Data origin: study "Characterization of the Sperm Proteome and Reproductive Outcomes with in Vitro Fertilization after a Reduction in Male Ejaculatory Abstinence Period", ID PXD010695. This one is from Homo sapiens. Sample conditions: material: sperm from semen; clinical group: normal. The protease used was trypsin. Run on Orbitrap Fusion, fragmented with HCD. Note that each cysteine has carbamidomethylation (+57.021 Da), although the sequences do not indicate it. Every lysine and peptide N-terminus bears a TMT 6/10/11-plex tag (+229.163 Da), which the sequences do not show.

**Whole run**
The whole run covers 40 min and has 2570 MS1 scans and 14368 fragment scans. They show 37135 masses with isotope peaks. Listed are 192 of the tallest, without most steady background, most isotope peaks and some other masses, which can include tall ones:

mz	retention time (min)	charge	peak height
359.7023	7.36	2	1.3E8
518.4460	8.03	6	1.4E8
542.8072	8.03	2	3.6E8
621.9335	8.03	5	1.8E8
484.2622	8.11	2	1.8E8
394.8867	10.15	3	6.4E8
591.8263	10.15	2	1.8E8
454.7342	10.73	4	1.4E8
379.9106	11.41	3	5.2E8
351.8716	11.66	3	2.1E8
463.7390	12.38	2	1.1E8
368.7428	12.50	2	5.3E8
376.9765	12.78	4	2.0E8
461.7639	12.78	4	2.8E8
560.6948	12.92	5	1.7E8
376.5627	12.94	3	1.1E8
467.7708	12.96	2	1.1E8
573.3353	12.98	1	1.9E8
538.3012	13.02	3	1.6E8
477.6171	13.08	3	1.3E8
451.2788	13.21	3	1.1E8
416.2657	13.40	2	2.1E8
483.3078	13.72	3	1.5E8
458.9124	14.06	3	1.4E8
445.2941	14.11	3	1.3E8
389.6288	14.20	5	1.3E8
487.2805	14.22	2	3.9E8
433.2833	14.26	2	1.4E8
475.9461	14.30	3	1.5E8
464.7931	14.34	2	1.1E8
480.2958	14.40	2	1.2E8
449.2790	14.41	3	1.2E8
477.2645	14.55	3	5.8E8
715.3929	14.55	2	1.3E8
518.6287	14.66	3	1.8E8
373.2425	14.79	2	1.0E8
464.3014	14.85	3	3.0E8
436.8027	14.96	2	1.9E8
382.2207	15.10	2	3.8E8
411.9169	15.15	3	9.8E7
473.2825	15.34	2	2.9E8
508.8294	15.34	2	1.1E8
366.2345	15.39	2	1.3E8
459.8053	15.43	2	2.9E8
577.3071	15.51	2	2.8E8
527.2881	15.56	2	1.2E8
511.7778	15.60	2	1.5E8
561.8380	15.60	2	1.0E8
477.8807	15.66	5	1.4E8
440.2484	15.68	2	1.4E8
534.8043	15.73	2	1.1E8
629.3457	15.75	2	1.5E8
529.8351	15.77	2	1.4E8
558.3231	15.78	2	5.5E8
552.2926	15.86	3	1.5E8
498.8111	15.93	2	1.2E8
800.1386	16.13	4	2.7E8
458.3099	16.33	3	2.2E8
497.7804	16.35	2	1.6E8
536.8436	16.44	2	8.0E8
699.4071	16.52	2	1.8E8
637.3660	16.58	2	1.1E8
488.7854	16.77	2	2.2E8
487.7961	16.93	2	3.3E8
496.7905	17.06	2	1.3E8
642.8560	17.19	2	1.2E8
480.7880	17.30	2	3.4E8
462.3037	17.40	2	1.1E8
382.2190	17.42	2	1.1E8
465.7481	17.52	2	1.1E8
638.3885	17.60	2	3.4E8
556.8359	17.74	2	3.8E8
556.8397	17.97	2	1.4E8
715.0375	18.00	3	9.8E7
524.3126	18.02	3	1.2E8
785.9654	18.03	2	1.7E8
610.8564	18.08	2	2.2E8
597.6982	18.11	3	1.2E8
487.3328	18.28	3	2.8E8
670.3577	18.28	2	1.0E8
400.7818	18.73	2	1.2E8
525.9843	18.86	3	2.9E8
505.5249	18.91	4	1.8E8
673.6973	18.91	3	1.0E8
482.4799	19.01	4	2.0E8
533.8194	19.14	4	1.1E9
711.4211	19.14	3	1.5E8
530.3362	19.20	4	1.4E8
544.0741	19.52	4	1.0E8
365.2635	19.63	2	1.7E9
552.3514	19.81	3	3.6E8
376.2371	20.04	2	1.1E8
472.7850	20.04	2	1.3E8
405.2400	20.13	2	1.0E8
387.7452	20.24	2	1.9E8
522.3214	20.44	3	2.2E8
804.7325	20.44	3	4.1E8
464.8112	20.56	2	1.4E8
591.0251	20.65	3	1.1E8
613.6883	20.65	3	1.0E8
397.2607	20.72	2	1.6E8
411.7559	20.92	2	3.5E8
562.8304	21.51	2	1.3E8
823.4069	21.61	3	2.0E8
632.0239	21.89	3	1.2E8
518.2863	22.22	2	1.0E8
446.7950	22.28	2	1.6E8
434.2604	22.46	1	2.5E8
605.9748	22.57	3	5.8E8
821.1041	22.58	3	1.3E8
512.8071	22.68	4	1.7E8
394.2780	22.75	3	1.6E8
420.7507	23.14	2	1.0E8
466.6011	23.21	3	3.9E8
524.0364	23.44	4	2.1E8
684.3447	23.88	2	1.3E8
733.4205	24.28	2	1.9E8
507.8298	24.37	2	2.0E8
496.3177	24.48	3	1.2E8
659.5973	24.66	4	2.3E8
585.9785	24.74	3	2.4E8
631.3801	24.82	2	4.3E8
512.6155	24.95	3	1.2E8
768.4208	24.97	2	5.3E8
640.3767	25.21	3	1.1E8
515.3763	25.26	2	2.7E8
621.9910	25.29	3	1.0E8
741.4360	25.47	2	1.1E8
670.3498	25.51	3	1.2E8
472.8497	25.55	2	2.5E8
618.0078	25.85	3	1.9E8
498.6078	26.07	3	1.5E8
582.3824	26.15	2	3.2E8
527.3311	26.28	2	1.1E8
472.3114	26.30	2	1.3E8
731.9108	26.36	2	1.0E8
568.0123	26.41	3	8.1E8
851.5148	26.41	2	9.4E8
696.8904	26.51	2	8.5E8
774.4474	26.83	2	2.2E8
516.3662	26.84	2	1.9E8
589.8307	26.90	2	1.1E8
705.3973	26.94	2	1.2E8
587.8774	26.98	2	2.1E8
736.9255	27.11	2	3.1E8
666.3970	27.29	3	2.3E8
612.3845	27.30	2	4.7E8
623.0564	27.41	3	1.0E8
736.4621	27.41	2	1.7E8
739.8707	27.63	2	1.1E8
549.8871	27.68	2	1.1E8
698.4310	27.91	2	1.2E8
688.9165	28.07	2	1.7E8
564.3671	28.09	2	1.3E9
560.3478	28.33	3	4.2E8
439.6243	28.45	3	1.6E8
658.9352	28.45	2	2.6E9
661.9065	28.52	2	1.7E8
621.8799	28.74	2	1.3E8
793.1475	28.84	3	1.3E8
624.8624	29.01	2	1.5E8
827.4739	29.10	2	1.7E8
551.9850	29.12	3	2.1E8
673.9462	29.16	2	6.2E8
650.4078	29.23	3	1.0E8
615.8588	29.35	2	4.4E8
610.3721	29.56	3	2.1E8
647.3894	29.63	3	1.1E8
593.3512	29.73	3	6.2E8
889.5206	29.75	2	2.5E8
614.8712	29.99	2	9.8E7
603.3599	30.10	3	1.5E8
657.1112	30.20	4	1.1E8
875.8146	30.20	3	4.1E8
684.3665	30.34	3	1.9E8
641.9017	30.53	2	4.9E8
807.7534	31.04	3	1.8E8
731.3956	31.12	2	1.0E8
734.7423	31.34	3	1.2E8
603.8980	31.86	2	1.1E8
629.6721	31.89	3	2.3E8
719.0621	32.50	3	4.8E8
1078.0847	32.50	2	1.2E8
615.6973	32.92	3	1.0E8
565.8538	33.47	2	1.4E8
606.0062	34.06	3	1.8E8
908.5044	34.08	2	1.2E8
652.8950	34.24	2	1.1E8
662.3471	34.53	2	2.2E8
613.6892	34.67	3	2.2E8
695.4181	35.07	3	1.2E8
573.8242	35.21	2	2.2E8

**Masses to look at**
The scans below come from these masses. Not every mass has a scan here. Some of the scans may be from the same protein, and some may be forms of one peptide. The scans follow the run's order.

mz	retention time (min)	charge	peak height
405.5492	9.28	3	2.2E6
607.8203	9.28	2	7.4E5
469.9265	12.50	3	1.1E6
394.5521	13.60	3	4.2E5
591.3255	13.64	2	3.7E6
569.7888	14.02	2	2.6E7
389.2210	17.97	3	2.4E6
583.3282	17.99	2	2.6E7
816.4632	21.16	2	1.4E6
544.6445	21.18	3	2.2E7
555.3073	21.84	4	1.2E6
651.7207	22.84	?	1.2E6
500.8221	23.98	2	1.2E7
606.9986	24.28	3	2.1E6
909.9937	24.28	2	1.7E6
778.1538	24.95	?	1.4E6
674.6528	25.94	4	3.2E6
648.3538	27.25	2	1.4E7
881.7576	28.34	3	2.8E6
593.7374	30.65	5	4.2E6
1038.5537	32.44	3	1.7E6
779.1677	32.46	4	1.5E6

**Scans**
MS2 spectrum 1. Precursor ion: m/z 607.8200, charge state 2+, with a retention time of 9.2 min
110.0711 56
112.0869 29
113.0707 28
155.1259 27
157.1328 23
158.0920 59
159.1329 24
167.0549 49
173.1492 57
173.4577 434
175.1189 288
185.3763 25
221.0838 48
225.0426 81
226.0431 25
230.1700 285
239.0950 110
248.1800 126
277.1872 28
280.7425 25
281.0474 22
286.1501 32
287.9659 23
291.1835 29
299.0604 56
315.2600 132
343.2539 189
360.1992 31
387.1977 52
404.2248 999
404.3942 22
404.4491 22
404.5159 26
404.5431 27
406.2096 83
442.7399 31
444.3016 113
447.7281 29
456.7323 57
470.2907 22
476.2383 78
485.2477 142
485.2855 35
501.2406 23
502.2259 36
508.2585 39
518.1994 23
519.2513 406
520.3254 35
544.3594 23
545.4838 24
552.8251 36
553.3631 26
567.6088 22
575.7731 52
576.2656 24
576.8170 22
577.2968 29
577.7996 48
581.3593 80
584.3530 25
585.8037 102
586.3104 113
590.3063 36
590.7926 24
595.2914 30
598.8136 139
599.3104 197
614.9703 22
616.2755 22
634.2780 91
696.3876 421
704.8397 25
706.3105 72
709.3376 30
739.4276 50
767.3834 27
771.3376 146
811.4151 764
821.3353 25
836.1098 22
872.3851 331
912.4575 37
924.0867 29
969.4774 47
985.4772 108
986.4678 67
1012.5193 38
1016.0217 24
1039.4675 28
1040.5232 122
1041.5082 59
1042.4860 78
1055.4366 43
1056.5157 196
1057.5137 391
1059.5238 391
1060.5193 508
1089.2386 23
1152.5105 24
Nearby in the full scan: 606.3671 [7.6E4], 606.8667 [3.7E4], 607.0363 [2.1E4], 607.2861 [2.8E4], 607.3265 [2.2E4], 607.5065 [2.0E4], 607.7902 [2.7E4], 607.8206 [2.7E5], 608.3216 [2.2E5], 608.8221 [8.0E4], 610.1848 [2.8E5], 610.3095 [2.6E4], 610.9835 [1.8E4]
Best hit: LTHDDTGAR
Reliability: 0.99
Labelled peaks: 110.0711 = immonium H, 112.0869 = immonium R-NH3, 158.0920 = y1-NH3, 175.1189 = y1, 230.1700 = intact tag, 286.1501 = y3-NH3, 315.2600 = a1, 343.2539 = b1, 387.1977 = y4-NH3, 404.2248 = y4, 406.2096 = b5^2+, 444.3016 = b2, 447.7281 = b6-H2O^2+, 456.7323 = b6^2+, 476.2383 = b7-H2O^2+, 485.2477 = b7^2+, 501.2406 = y5-H2O, 502.2259 = y5-NH3, 519.2513 = y5, 553.3631 = a3, 581.3593 = b3, 598.8136 = p-H2O^2+, 599.3104 = p-NH3^2+, 634.2780 = y6, 696.3876 = b4, 771.3376 = y7, 811.4151 = b5, 872.3851 = y8, 912.4575 = b6, 969.4774 = b7, 1012.5193 = a8, 1040.5232 = b8

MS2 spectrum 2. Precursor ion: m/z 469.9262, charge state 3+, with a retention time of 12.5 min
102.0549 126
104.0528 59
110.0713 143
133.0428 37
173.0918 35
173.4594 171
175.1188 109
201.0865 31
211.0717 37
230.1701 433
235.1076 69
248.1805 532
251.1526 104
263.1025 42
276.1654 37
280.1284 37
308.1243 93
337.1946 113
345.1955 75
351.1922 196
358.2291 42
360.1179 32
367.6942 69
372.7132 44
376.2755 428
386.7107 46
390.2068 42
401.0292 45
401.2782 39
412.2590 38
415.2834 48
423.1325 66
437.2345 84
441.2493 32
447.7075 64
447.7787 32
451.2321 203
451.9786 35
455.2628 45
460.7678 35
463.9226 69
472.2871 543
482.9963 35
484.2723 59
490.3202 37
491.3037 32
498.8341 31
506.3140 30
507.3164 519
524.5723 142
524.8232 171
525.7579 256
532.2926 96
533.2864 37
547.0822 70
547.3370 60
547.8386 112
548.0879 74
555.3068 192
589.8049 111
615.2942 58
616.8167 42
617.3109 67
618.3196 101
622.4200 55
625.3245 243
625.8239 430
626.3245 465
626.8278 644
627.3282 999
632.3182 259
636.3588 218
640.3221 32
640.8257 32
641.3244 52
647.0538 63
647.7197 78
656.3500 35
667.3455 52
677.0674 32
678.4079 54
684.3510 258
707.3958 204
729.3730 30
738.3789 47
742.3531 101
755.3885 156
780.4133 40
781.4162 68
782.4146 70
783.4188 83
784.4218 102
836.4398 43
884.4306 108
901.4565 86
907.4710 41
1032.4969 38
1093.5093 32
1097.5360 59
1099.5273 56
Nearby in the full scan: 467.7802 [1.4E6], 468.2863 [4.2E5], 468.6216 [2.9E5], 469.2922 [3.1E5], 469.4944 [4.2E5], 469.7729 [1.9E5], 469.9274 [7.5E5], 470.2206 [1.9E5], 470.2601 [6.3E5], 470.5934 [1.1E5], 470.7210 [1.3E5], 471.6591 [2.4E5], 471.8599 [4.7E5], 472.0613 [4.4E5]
Best hit: DRAEAEMK
Reliability: 0.99
Labelled peaks: 102.0549 = immonium E, 104.0528 = immonium M, 230.1701 = intact tag, 251.1526 = b2^2+, 345.1955 = b1, 351.1922 = b4^2+, 376.2755 = y1, 386.7107 = b5^2+, 451.2321 = b6^2+, 463.9226 = p-H2O^3+, 484.2723 = b2-NH3, 507.3164 = y2, 532.2926 = y7^2+, 555.3068 = b3-NH3, 636.3588 = y3, 684.3510 = b4-NH3, 707.3958 = y4, 755.3885 = b5-NH3, 836.4398 = y5, 884.4306 = b6-NH3, 901.4565 = b6, 907.4710 = y6, 1032.4969 = b7

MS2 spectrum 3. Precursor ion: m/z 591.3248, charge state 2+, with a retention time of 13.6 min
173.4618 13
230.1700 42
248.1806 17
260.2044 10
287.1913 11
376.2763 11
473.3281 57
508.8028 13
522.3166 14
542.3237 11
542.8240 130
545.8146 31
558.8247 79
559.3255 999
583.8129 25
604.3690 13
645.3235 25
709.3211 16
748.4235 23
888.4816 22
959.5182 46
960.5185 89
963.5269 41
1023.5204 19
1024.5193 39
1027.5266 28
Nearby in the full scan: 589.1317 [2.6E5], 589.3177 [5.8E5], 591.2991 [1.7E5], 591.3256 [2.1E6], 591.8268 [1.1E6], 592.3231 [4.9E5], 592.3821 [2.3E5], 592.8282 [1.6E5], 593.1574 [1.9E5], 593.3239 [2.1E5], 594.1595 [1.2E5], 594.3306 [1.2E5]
Best hit: GM[Oxidation]GSMPK
Reliability: 0.90
Labelled peaks: 230.1700 = intact tag, 287.1913 = b1, 376.2763 = y1, 473.3281 = y2, 559.3255 = p-CH4SO^2+, 604.3690 = y3, 645.3235 = b5-CH4SO, 709.3211 = b5, 748.4235 = y5

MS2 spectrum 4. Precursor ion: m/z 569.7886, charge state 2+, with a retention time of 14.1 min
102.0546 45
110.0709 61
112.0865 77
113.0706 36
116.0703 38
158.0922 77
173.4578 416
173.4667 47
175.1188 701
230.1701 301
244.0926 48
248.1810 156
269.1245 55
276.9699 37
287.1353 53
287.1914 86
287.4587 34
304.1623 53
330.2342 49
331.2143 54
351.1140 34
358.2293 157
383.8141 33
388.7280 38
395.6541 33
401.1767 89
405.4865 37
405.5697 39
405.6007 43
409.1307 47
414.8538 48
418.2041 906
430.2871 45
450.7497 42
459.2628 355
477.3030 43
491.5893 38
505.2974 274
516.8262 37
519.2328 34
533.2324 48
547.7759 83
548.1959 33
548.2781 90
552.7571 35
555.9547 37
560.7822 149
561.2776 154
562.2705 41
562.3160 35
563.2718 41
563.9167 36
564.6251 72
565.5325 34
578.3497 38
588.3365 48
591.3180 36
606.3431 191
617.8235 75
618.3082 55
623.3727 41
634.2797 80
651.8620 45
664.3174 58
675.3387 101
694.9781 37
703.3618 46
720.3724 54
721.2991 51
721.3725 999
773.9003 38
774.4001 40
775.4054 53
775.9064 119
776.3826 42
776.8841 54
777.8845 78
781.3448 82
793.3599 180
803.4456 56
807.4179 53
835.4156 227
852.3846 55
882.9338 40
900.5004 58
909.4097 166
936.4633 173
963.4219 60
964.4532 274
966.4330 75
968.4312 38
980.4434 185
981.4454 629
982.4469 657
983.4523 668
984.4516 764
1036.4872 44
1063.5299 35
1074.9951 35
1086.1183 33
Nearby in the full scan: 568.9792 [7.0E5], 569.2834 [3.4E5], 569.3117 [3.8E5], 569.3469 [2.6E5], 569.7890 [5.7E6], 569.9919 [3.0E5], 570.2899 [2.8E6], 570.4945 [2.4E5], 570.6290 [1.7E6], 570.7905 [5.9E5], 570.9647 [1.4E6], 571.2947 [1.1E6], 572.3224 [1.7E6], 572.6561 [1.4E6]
Best hit: GAFTDNER
Reliability: 0.99
Labelled peaks: 102.0546 = immonium E, 112.0865 = immonium R-NH3, 158.0922 = y1-NH3, 175.1188 = y1, 230.1701 = intact tag, 287.1353 = y2-NH3, 287.1914 = b1, 304.1623 = y2, 330.2342 = a2, 358.2293 = b2, 401.1767 = y3-NH3, 418.2041 = y3, 477.3030 = a3, 505.2974 = b3, 533.2324 = y4, 560.7822 = p-H2O^2+, 561.2776 = p-NH3^2+, 578.3497 = a4, 588.3365 = b4-H2O, 606.3431 = b4, 634.2797 = y5, 703.3618 = b5-H2O, 721.3725 = b5, 781.3448 = y6, 807.4179 = a6, 835.4156 = b6, 852.3846 = y7, 936.4633 = a7, 964.4532 = b7

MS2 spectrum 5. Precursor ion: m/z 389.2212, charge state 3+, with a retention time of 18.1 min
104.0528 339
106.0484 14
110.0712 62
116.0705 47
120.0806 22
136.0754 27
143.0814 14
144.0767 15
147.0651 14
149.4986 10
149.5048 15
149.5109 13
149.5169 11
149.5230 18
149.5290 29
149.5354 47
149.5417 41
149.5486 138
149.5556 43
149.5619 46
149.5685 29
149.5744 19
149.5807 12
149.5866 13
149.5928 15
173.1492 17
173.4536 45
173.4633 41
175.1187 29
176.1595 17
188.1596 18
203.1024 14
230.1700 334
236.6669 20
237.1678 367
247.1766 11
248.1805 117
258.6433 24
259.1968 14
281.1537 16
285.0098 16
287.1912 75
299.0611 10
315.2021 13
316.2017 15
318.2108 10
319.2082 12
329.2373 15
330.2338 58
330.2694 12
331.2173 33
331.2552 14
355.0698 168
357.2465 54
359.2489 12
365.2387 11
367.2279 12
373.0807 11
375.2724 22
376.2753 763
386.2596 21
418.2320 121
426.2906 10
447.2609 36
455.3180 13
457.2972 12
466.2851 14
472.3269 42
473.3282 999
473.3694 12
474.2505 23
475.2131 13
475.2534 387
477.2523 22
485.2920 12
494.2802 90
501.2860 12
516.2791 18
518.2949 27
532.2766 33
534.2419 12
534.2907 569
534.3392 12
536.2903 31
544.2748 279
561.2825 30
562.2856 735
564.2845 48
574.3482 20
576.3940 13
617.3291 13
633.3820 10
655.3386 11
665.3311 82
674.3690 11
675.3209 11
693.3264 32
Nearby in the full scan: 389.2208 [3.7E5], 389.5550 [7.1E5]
Relative to scan 3, the neutral mass is about 15.99 Da lighter. The peaks in common include scan 3's b1, y1 and y2. Shifted by that mass: scan 3's b5 to 693.3264.
Best hit: GMGSMPK
Reliability: 0.99
Labelled peaks: 104.0528 = immonium M, 230.1700 = intact tag, 237.1678 = y2^2+, 259.1968 = a1, 287.1912 = b1, 359.2489 = y1-NH3, 376.2753 = y1, 418.2320 = b2, 447.2609 = a3, 455.3180 = y2-H2O, 473.3282 = y2, 475.2534 = b3, 534.2907 = a4, 544.2748 = b4-H2O, 562.2856 = b4, 665.3311 = a5, 674.3690 = y4-NH3, 675.3209 = b5-H2O, 693.3264 = b5

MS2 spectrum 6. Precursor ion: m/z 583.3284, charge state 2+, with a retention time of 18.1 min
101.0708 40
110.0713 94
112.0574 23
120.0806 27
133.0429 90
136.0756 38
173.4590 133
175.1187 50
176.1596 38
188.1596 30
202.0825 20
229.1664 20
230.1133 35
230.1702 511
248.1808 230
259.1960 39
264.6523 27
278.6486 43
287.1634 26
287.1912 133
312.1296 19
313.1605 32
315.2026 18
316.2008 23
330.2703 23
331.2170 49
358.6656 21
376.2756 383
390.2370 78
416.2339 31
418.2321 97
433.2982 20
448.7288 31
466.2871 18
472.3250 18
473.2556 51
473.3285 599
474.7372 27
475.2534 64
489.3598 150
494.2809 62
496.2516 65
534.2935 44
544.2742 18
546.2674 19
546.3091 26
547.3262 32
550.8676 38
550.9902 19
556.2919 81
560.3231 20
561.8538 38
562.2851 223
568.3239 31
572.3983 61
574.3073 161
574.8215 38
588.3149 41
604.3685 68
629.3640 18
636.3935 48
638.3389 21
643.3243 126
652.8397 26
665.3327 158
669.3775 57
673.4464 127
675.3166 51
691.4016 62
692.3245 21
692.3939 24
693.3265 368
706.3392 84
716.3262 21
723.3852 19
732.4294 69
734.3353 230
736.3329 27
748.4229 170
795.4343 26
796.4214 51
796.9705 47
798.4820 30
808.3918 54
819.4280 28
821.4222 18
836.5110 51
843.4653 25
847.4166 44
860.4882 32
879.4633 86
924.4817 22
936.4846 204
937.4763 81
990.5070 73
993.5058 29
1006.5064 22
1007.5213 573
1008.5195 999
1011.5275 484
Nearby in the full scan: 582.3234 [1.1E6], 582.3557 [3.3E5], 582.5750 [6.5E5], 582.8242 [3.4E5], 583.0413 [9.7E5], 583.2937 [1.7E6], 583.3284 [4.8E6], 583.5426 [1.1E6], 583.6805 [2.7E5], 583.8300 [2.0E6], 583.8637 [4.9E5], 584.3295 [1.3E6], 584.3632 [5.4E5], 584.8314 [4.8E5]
Same neutral mass as scan 5, at another charge and at about the same time. Recurring here: that scan's b1, b2, b3, b4, b5, y1 and y2.
Best hit: GMGSMPK
Reliability: 0.99
Labelled peaks: 230.1702 = intact tag, 259.1960 = a1, 287.1912 = b1, 376.2756 = y1, 390.2370 = a2, 418.2321 = b2, 473.3285 = y2, 475.2534 = b3, 534.2935 = a4, 544.2742 = b4-H2O, 562.2851 = b4, 604.3685 = y3, 665.3327 = a5, 675.3166 = b5-H2O, 691.4016 = y4, 693.3265 = b5, 748.4229 = y5, 879.4633 = y6

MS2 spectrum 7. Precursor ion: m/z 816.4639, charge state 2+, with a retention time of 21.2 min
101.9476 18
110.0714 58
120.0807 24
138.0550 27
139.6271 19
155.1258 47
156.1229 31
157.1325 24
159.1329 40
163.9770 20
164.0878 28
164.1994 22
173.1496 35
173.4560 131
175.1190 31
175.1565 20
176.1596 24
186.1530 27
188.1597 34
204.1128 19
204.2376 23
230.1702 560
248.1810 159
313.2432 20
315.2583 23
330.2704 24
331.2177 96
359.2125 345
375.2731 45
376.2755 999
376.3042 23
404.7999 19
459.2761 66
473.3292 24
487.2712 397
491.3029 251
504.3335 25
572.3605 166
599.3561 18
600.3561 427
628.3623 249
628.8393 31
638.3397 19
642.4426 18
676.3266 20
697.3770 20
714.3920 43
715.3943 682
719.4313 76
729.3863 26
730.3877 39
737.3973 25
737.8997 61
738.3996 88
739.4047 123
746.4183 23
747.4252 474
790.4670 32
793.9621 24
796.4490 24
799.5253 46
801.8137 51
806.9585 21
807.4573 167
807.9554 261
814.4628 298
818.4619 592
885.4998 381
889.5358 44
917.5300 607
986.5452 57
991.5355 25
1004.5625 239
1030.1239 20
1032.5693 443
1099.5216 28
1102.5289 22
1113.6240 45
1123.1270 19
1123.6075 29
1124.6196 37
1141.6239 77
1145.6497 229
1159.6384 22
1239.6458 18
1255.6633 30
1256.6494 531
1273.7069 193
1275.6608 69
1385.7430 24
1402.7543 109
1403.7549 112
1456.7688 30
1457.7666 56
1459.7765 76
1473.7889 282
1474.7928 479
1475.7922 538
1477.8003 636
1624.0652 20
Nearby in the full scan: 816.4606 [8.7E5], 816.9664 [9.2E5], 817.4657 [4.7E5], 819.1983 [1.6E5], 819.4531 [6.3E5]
Best hit: EQLFAVSHDK
Reliability: 0.99
Labelled peaks: 110.0714 = immonium H, 120.0807 = immonium F, 230.1702 = intact tag, 331.2177 = a1, 359.2125 = b1, 376.2755 = y1, 459.2761 = a2, 487.2712 = b2, 491.3029 = y2, 572.3605 = a3, 600.3561 = b3, 628.3623 = y3, 697.3770 = y4-H2O, 715.3943 = y4, 719.4313 = a4, 747.4252 = b4, 790.4670 = a5, 796.4490 = y5-H2O, 807.4573 = p-H2O^2+, 807.9554 = p-NH3^2+, 814.4628 = y5, 818.4619 = b5, 885.4998 = y6, 889.5358 = a6, 917.5300 = b6, 986.5452 = b7-H2O, 1004.5625 = b7, 1032.5693 = y7, 1113.6240 = a8, 1123.6075 = b8-H2O, 1124.6196 = b8-H2O iso1, 1141.6239 = b8, 1145.6497 = y8, 1256.6494 = b9, 1273.7069 = y9

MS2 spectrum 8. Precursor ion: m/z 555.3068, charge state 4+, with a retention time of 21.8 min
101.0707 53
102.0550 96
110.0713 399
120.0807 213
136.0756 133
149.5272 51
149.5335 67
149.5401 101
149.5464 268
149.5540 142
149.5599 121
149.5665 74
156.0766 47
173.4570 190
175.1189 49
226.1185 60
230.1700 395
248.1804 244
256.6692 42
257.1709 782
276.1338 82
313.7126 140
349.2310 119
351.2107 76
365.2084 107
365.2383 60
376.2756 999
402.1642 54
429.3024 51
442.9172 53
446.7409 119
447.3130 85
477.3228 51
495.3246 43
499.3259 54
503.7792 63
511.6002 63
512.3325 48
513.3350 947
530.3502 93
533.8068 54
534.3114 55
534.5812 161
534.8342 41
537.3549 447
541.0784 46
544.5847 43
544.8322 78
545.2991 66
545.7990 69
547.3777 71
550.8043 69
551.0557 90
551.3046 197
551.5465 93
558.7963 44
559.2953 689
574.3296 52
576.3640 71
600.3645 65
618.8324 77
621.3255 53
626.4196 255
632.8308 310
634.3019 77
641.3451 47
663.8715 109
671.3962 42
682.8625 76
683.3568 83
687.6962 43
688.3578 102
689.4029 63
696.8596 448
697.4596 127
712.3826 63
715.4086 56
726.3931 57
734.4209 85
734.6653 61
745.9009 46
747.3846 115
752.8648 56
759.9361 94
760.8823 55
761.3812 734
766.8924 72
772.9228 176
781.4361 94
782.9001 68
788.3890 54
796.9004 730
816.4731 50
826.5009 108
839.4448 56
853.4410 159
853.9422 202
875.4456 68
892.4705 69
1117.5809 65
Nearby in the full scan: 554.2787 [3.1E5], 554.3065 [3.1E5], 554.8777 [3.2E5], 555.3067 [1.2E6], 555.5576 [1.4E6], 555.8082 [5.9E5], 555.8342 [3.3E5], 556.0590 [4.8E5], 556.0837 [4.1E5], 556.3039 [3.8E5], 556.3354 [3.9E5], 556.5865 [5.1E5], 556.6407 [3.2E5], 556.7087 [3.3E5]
Best hit: VRDEYPQFQEALHK
Reliability: 0.99
Labelled peaks: 101.0707 = immonium Q, 102.0550 = immonium E, 110.0713 = immonium H, 120.0807 = immonium F, 136.0756 = immonium Y, 226.1185 = int. PQ, 230.1700 = intact tag, 257.1709 = y2^2+, 276.1338 = int. QF, 313.7126 = y3^2+, 349.2310 = y4^2+, 365.2084 = b4^2+, 376.2756 = y1, 442.9172 = y9^3+, 446.7409 = b5^2+, 495.3246 = y2-H2O, 513.3350 = y2, 550.8043 = p-H2O^4+, 551.0557 = p-H2O^4+ iso1, 551.3046 = p-H2O^4+ iso2, 559.2953 = b7^2+, 600.3645 = b3, 626.4196 = y3, 632.8308 = b8^2+, 663.8715 = y9^2+, 696.8596 = b9^2+, 697.4596 = y4, 712.3826 = b4-NH3, 752.8648 = b10-NH3^2+, 761.3812 = b10^2+, 788.3890 = b11-NH3^2+, 796.9004 = b11^2+, 826.5009 = y5, 853.4410 = b12^2+, 853.9422 = b12^2+ iso1, 875.4456 = b5-NH3, 892.4705 = b5, 1117.5809 = b7

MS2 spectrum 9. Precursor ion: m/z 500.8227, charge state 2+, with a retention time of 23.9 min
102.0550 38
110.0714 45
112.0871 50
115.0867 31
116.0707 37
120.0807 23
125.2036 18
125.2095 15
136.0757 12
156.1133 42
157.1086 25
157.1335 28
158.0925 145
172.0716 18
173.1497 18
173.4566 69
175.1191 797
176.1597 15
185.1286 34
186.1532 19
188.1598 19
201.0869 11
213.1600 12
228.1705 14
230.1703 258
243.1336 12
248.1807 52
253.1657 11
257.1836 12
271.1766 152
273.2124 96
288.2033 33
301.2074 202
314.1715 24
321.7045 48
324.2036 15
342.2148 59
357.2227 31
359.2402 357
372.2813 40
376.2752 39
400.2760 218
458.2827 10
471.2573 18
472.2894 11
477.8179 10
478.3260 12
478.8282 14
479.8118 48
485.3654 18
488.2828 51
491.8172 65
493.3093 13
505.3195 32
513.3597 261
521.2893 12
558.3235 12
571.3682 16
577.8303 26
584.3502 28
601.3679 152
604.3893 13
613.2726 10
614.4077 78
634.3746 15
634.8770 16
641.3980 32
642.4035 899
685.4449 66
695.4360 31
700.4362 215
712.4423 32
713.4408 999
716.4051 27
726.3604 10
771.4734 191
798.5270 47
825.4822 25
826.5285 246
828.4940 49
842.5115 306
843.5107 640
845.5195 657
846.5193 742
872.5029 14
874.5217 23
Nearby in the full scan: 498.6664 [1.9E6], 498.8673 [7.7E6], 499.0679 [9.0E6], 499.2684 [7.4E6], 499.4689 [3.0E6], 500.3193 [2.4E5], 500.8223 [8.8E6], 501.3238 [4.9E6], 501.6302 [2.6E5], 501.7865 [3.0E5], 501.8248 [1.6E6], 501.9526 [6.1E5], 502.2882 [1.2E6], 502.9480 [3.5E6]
Best hit: AVLEALR
Reliability: 0.99
Labelled peaks: 102.0550 = immonium E, 112.0871 = immonium R-NH3, 157.1086 = y1-H2O, 157.1335 = int. AL-CO, 158.0925 = y1-NH3, 175.1191 = y1, 185.1286 = int. AL, 201.0869 = int. EA, 213.1600 = int. VL, 230.1703 = intact tag, 243.1336 = int. LE, 271.1766 = y2-NH3, 273.2124 = a1, 288.2033 = y2, 301.2074 = b1, 314.1715 = int. LEA, 342.2148 = y3-NH3, 359.2402 = y3, 372.2813 = a2, 400.2760 = b2, 471.2573 = y4-NH3, 485.3654 = a3, 488.2828 = y4, 491.8172 = p-H2O^2+, 513.3597 = b3, 601.3679 = y5, 614.4077 = a4, 642.4035 = b4, 685.4449 = a5, 695.4360 = b5-H2O, 700.4362 = y6, 713.4408 = b5, 798.5270 = a6, 826.5285 = b6

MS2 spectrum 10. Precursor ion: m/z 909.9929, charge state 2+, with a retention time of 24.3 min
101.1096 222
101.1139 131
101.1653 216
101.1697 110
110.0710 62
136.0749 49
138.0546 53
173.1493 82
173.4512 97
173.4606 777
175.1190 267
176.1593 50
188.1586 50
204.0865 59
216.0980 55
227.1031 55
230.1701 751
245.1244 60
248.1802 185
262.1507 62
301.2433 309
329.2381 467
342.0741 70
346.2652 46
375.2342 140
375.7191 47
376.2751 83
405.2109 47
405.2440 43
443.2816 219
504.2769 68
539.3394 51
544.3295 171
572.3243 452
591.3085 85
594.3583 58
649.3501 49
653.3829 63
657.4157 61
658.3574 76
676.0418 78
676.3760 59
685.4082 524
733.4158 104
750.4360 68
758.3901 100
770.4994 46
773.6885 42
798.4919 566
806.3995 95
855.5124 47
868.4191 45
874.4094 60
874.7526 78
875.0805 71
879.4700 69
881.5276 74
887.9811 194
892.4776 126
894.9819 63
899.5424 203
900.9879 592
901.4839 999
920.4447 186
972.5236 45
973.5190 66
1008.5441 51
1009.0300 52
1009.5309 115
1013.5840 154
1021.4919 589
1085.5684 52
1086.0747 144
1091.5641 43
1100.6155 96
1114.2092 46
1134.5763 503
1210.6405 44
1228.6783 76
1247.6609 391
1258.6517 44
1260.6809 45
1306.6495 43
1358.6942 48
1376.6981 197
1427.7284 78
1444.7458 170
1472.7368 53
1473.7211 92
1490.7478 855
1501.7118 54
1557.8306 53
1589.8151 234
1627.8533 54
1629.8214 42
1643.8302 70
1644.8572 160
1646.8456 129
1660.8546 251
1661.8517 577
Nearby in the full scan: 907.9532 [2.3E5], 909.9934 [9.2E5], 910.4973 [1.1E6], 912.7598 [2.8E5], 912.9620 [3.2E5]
Best hit: VNELITNSQSEISR
Reliability: 0.99
Labelled peaks: 175.1190 = y1, 216.0980 = int. TN, 230.1701 = intact tag, 245.1244 = y2-NH3, 262.1507 = y2, 301.2433 = a1, 329.2381 = b1, 375.2342 = y3, 443.2816 = b2, 504.2769 = y4, 544.3295 = a3, 572.3243 = b3, 591.3085 = y5, 657.4157 = a4, 685.4082 = b4, 770.4994 = a5, 798.4919 = b5, 806.3995 = y7, 881.5276 = b6-H2O, 899.5424 = b6, 900.9879 = p-H2O^2+, 901.4839 = p-NH3^2+, 920.4447 = y8, 1013.5840 = b7, 1021.4919 = y9, 1100.6155 = b8, 1134.5763 = y10, 1228.6783 = b9, 1247.6609 = y11, 1358.6942 = y12-H2O, 1376.6981 = y12, 1427.7284 = b11-NH3, 1444.7458 = b11, 1472.7368 = y13-H2O, 1473.7211 = y13-NH3, 1490.7478 = y13, 1557.8306 = b12, 1644.8572 = b13

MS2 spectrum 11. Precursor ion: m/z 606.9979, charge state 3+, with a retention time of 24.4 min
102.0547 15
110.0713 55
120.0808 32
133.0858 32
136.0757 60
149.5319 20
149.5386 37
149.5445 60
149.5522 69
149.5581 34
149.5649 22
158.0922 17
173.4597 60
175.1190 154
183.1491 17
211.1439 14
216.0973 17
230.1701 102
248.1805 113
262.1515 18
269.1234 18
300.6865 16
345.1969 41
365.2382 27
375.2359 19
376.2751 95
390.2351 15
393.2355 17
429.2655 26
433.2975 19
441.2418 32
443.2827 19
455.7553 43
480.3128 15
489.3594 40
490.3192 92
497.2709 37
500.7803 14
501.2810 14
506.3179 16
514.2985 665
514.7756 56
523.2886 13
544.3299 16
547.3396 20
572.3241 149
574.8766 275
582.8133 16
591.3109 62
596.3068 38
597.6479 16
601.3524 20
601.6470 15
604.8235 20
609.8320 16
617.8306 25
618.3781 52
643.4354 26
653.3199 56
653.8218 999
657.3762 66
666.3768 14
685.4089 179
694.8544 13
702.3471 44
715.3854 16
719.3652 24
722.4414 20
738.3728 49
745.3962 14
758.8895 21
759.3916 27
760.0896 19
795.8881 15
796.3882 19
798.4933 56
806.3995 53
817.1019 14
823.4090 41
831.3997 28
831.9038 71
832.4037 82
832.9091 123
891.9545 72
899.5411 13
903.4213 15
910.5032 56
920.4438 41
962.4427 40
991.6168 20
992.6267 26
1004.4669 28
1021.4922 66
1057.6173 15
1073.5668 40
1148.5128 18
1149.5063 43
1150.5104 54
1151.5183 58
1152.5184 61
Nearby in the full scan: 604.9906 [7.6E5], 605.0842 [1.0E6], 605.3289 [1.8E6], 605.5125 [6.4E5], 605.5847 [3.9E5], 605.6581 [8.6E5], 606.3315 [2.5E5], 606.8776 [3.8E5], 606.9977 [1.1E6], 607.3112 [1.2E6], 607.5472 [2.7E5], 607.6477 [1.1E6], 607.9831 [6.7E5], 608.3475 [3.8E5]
Same neutral mass as scan 10, in a different charge state and at about the same time. The peaks in common include that scan's b6, y1, y2, y3, y5, y7, y8 and y9.
Best hit: VNELITNSQSEISR
Reliability: 0.99
Labelled peaks: 102.0547 = immonium E, 158.0922 = y1-NH3, 175.1190 = y1, 230.1701 = intact tag, 262.1515 = y2, 375.2359 = y3, 443.2827 = b2, 544.3299 = a3, 572.3241 = b3, 591.3109 = y5, 685.4089 = b4, 702.3471 = y6-NH3, 719.3652 = y6, 798.4933 = b5, 806.3995 = y7, 899.5411 = b6, 903.4213 = y8-NH3, 920.4438 = y8, 1004.4669 = y9-NH3, 1021.4922 = y9

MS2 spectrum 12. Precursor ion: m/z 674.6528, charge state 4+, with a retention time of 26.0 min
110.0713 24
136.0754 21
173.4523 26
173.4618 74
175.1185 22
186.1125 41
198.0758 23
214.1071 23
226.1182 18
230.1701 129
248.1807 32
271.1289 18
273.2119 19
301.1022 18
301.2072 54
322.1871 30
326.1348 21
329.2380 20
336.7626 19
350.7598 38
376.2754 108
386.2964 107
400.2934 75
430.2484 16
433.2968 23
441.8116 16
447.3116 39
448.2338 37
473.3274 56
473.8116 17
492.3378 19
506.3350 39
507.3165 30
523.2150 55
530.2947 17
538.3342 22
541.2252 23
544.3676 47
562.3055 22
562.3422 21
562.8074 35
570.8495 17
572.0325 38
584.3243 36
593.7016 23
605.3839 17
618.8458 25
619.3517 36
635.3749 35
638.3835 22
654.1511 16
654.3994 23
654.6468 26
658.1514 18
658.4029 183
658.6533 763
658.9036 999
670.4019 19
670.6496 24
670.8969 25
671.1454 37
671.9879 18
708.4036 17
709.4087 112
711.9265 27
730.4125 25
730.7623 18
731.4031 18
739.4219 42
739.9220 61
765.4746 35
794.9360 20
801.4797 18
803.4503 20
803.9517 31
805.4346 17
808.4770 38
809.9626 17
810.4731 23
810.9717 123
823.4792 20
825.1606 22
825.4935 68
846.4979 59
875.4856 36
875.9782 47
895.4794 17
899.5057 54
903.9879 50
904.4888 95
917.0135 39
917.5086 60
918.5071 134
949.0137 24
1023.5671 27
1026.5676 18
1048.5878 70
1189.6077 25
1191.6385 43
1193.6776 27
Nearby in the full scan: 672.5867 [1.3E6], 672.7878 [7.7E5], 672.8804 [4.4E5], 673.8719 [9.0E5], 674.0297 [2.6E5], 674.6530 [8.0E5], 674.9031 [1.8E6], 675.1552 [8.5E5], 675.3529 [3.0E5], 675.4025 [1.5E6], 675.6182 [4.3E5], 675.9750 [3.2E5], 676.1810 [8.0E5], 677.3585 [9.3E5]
Best hit: KLVM[Oxidation]EPTFKPWQMK
Reliability: 0.90
Labelled peaks: 230.1701 = intact tag, 350.7598 = b2^2+, 376.2754 = y1, 400.2934 = b3^2+, 473.8116 = b4^2+, 507.3165 = y2, 538.3342 = b5^2+, 635.3749 = y3, 638.3835 = y6^2+, 658.6533 = p-CH4SO^4+, 658.9036 = p-CH4SO^4+ iso1, 670.4019 = p-NH3^4+, 670.6496 = p-NH3^4+ iso1, 670.8969 = p-NH3^4+ iso2, 671.1454 = p-NH3^4+ iso3, 711.9265 = y7^2+, 810.9717 = y9^2+, 875.4856 = y10^2+, 917.0135 = y11-CH4SO^2+, 917.5086 = y11-CH4SO^2+ iso1, 918.5071 = y5, 949.0137 = y11^2+

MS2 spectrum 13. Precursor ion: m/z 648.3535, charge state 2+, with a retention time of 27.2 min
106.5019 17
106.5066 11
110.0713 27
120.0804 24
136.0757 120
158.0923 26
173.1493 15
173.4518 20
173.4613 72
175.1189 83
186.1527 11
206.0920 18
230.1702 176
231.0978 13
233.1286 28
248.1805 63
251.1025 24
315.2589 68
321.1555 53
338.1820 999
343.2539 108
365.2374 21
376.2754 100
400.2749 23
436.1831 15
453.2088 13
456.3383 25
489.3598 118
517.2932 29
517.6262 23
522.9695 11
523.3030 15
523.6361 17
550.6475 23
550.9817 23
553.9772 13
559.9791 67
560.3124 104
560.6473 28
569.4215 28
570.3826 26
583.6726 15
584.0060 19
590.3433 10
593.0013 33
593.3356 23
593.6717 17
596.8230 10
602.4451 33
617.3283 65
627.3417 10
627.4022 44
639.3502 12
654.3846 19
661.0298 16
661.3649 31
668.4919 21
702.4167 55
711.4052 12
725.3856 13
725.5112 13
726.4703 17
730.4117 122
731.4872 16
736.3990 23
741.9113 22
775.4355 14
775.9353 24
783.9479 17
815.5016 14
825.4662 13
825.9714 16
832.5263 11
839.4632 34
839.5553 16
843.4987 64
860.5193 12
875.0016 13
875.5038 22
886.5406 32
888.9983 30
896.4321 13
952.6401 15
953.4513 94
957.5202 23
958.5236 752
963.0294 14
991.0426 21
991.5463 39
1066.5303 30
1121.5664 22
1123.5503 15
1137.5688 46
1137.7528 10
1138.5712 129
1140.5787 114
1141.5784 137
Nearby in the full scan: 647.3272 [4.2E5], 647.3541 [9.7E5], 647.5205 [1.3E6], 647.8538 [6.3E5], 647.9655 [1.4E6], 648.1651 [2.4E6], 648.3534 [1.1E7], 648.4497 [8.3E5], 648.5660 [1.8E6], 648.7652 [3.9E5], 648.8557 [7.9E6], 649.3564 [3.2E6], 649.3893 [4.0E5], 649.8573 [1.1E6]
Best hit: LGCGLLDYR
Reliability: 0.99
Labelled peaks: 136.0757 = immonium Y, 158.0923 = y1-NH3, 175.1189 = y1, 230.1702 = intact tag, 315.2589 = a1, 321.1555 = y2-NH3, 338.1820 = y2, 343.2539 = b1, 400.2749 = b2, 436.1831 = y3-NH3, 453.2088 = y3, 560.3124 = b3, 617.3283 = b4, 639.3502 = p-H2O^2+, 661.3649 = y5-H2O, 702.4167 = a5, 730.4117 = b5, 736.3990 = y6, 815.5016 = a6, 843.4987 = b6, 896.4321 = y7, 953.4513 = y8, 958.5236 = b7
Likely interfering peptide: IIIVGPPK [z=2] - 376.2754 = y1, 456.3383 = b2, 569.4215 = b3, 570.3826 = y3, 627.4022 = y4, 668.4919 = b4, 725.5112 = b5, 726.4703 = y5, 839.5553 = y6, 952.6401 = y7

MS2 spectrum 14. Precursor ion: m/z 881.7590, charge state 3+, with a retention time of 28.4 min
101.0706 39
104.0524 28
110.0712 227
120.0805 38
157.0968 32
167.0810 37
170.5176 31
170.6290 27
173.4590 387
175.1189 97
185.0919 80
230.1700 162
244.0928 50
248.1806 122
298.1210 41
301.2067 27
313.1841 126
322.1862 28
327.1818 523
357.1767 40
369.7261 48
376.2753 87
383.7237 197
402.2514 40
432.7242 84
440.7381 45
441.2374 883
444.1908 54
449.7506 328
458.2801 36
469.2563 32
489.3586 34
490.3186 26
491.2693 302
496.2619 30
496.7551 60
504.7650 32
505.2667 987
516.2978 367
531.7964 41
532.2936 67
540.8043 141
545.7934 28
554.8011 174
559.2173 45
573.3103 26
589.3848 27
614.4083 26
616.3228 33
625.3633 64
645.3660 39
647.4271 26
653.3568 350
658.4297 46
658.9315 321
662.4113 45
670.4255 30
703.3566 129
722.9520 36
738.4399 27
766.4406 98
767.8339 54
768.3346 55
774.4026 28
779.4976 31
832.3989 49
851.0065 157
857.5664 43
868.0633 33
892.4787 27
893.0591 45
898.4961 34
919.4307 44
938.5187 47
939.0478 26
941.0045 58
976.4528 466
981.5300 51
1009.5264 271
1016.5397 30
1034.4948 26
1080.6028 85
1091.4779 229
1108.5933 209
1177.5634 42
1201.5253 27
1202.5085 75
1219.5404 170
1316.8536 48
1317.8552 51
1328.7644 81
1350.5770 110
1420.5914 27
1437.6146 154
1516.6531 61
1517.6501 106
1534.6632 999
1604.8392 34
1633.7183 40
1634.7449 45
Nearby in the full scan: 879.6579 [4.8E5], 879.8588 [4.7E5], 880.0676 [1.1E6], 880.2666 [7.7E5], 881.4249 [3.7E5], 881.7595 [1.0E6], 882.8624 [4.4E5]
Best hit: ATNHLDQVPSMQDGSESFFFR via the M+1 peak
Reliability: 0.99
Labelled peaks: 101.0706 = immonium Q, 104.0524 = immonium M, 110.0712 = immonium H, 120.0805 = immonium F, 157.0968 = int. PS-CO, 167.0810 = int. PS-H2O, 175.1189 = y1, 185.0919 = int. PS, 230.1700 = intact tag, 244.0928 = int. DQ, 301.2067 = b1, 322.1862 = y2, 327.1818 = b4^2+, 357.1767 = int. LDQ, 383.7237 = b5^2+, 402.2514 = b2, 432.7242 = b6-NH3^2+, 441.2374 = b6^2+, 444.1908 = int. PSMQ, 469.2563 = y3, 496.2619 = b7-H2O^2+, 496.7551 = b7-NH3^2+, 505.2667 = b7^2+, 516.2978 = b3, 545.7934 = b8-H2O^2+, 554.8011 = b8^2+, 559.2173 = int. PSMQD, 616.3228 = y4, 625.3633 = a4, 653.3568 = b4, 703.3566 = y5, 766.4406 = b5, 767.8339 = y13^2+, 768.3346 = y13^2+ iso1, 832.3989 = y6, 919.4307 = y7, 976.4528 = y8, 981.5300 = a7, 1009.5264 = b7, 1080.6028 = a8, 1091.4779 = y9, 1108.5933 = b8, 1201.5253 = y10-H2O, 1202.5085 = y10-NH3, 1219.5404 = y10, 1350.5770 = y11, 1420.5914 = y12-NH3, 1437.6146 = y12, 1516.6531 = y13-H2O, 1517.6501 = y13-H2O iso1, 1534.6632 = y13, 1633.7183 = y14

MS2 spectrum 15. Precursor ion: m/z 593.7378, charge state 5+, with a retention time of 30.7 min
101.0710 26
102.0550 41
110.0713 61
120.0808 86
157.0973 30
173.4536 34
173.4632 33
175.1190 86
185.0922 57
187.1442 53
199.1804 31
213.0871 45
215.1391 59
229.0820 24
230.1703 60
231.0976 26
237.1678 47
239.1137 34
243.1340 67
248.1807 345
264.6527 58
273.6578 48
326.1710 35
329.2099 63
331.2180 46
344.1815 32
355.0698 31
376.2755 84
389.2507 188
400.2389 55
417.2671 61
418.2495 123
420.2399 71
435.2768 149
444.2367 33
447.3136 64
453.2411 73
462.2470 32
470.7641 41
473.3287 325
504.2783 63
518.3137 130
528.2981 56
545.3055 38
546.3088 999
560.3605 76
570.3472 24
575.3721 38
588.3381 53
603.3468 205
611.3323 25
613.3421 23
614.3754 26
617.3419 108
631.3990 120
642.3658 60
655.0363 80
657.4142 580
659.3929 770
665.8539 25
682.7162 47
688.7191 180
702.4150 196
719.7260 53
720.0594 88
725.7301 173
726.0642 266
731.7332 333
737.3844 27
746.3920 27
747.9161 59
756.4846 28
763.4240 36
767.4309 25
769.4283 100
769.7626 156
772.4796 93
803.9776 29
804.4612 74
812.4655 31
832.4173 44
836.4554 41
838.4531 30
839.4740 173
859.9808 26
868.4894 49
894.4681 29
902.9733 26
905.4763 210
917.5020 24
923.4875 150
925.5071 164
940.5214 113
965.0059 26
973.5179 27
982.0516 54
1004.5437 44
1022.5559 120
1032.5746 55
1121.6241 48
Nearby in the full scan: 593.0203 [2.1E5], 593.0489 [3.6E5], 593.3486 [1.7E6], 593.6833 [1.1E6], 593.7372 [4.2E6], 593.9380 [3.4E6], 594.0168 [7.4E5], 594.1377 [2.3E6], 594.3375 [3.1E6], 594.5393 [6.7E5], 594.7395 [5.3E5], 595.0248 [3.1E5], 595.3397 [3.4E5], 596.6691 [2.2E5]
Best hit: none found
Several fragments fit a peptide of similar m/z: IMNTFSVVPSPK [z=3] - 376.2755 = y1, 473.3287 = y2, 560.3605 = y3, 588.3381 = b3, 657.4142 = y4, 756.4846 = y5, 836.4554 = b5, 923.4875 = b6, 1022.5559 = b7, 1121.6241 = b8

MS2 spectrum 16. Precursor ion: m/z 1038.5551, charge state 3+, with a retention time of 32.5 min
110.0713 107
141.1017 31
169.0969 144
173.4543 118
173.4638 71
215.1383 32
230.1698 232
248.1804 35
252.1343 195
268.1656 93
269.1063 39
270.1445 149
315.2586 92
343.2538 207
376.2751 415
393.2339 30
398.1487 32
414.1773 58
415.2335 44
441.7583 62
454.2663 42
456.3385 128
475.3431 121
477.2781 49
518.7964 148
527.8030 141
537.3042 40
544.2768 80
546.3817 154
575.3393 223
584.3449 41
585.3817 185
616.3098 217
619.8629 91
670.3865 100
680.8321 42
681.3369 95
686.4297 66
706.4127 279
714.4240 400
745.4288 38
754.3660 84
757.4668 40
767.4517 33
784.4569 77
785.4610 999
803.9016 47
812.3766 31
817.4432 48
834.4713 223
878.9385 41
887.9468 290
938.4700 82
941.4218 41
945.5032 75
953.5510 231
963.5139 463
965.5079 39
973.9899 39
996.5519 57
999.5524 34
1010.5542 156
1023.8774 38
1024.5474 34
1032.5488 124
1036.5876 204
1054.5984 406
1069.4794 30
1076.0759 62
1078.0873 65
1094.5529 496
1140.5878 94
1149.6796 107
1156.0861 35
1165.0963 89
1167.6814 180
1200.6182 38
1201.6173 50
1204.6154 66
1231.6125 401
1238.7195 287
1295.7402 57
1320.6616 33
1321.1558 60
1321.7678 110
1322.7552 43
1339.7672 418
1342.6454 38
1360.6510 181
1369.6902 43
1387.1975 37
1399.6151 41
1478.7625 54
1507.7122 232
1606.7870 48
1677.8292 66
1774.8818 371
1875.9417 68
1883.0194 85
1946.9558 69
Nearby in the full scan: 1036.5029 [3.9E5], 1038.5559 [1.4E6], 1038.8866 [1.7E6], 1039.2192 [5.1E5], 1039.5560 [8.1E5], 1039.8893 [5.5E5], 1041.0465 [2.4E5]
Best hit: IIEEAPATIATPAVFEHMEQCAVK
Reliability: 0.99
Labelled peaks: 110.0713 = immonium H, 141.1017 = int. AP-CO, 169.0969 = int. AP, 215.1383 = int. TI, 230.1698 = intact tag, 252.1343 = int. PAT-H2O, 268.1656 = int. PAV, 269.1063 = int. HM, 270.1445 = int. PAT, 315.2586 = a1, 343.2538 = b1, 376.2751 = y1, 398.1487 = int. EHM, 414.1773 = int. FEH, 415.2335 = int. PAVF, 454.2663 = int. PATIA, 456.3385 = b2, 475.3431 = y2, 544.2768 = int. PAVFE, 546.3817 = y3, 585.3817 = b3, 616.3098 = y8^2+, 680.8321 = y9^2+, 681.3369 = int. PAVFEH, 686.4297 = a4, 706.4127 = y4, 714.4240 = b4, 754.3660 = y10^2+, 757.4668 = a5, 767.4517 = b5-H2O, 785.4610 = b5, 803.9016 = y11^2+, 817.4432 = y5-NH3, 834.4713 = y5, 878.9385 = y13-H2O^2+, 887.9468 = y13^2+, 938.4700 = y14^2+, 945.5032 = y6-H2O, 953.5510 = b7, 963.5139 = y6, 973.9899 = y15^2+, 1010.5542 = b17^2+, 1032.5488 = p-H2O^3+, 1036.5876 = b8-H2O, 1054.5984 = b8, 1076.0759 = b18^2+, 1094.5529 = y7, 1140.5878 = b19^2+, 1149.6796 = b9-H2O, 1156.0861 = y19-H2O^2+, 1165.0963 = y19^2+, 1167.6814 = b9, 1200.6182 = y20^2+, 1204.6154 = b20^2+, 1231.6125 = y8, 1238.7195 = b10, 1320.6616 = y22-H2O^2+, 1321.1558 = y22-NH3^2+, 1321.7678 = b11-H2O, 1339.7672 = b11, 1342.6454 = y9-H2O, 1360.6510 = y9, 1369.6902 = b23^2+, 1507.7122 = y10, 1606.7870 = y11, 1677.8292 = y12, 1774.8818 = y13, 1875.9417 = y14, 1946.9558 = y15

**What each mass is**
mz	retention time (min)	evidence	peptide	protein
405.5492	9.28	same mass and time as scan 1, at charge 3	LTHDDTGAR	PITRM1
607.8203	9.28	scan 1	LTHDDTGAR	PITRM1
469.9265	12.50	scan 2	DRAEAEMK	TEKT2
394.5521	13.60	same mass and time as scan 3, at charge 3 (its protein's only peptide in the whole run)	GM[Oxidation]GSMPK	CORO1B (rests on one peptide)
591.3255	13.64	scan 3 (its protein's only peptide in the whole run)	GM[Oxidation]GSMPK	CORO1B (rests on one peptide)
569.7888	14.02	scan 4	GAFTDNER	PITRM1
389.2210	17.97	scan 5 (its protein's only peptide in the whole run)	GMGSMPK	CORO1B (rests on one peptide)
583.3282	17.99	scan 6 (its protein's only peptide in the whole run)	GMGSMPK	CORO1B (rests on one peptide)
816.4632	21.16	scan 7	EQLFAVSHDK	PITRM1
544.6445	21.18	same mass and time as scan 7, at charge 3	EQLFAVSHDK	PITRM1
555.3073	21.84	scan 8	VRDEYPQFQEALHK	CCDC40
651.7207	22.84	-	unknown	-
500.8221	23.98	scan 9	AVLEALR	CCDC40
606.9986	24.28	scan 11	VNELITNSQSEISR	CCDC40
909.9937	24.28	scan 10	VNELITNSQSEISR	CCDC40
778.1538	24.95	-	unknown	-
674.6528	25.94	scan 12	KLVM[Oxidation]EPTFKPWQMK	PITRM1
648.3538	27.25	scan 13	LGCGLLDYR	PITRM1
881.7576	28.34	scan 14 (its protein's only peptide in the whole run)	ATNHLDQVPSMQDGSESFFFR via the M+1 peak	SPAG8 (rests on one peptide)
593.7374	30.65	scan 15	unknown	-
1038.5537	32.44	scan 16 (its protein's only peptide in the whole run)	IIEEAPATIATPAVFEHMEQCAVK	ACACA (rests on one peptide)
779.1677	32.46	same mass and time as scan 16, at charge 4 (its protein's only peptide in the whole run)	IIEEAPATIATPAVFEHMEQCAVK	ACACA (rests on one peptide)

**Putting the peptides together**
- Scans 1, 4, 7, 12 and 13: 5 peptides of Presequence protease, mitochondrial (PITRM1, Q5JRX3). These scans cover residues 67-75, 208-215, 625-633, 841-854 and 991-1000 of its 1037 residues.
- Scans 8, 9, 10 and 11: 3 peptides of Coiled-coil domain-containing protein 40 (CCDC40, Q4G0X9). These scans cover residues 515-521, 705-718 and 1114-1127 of its 1142 residues.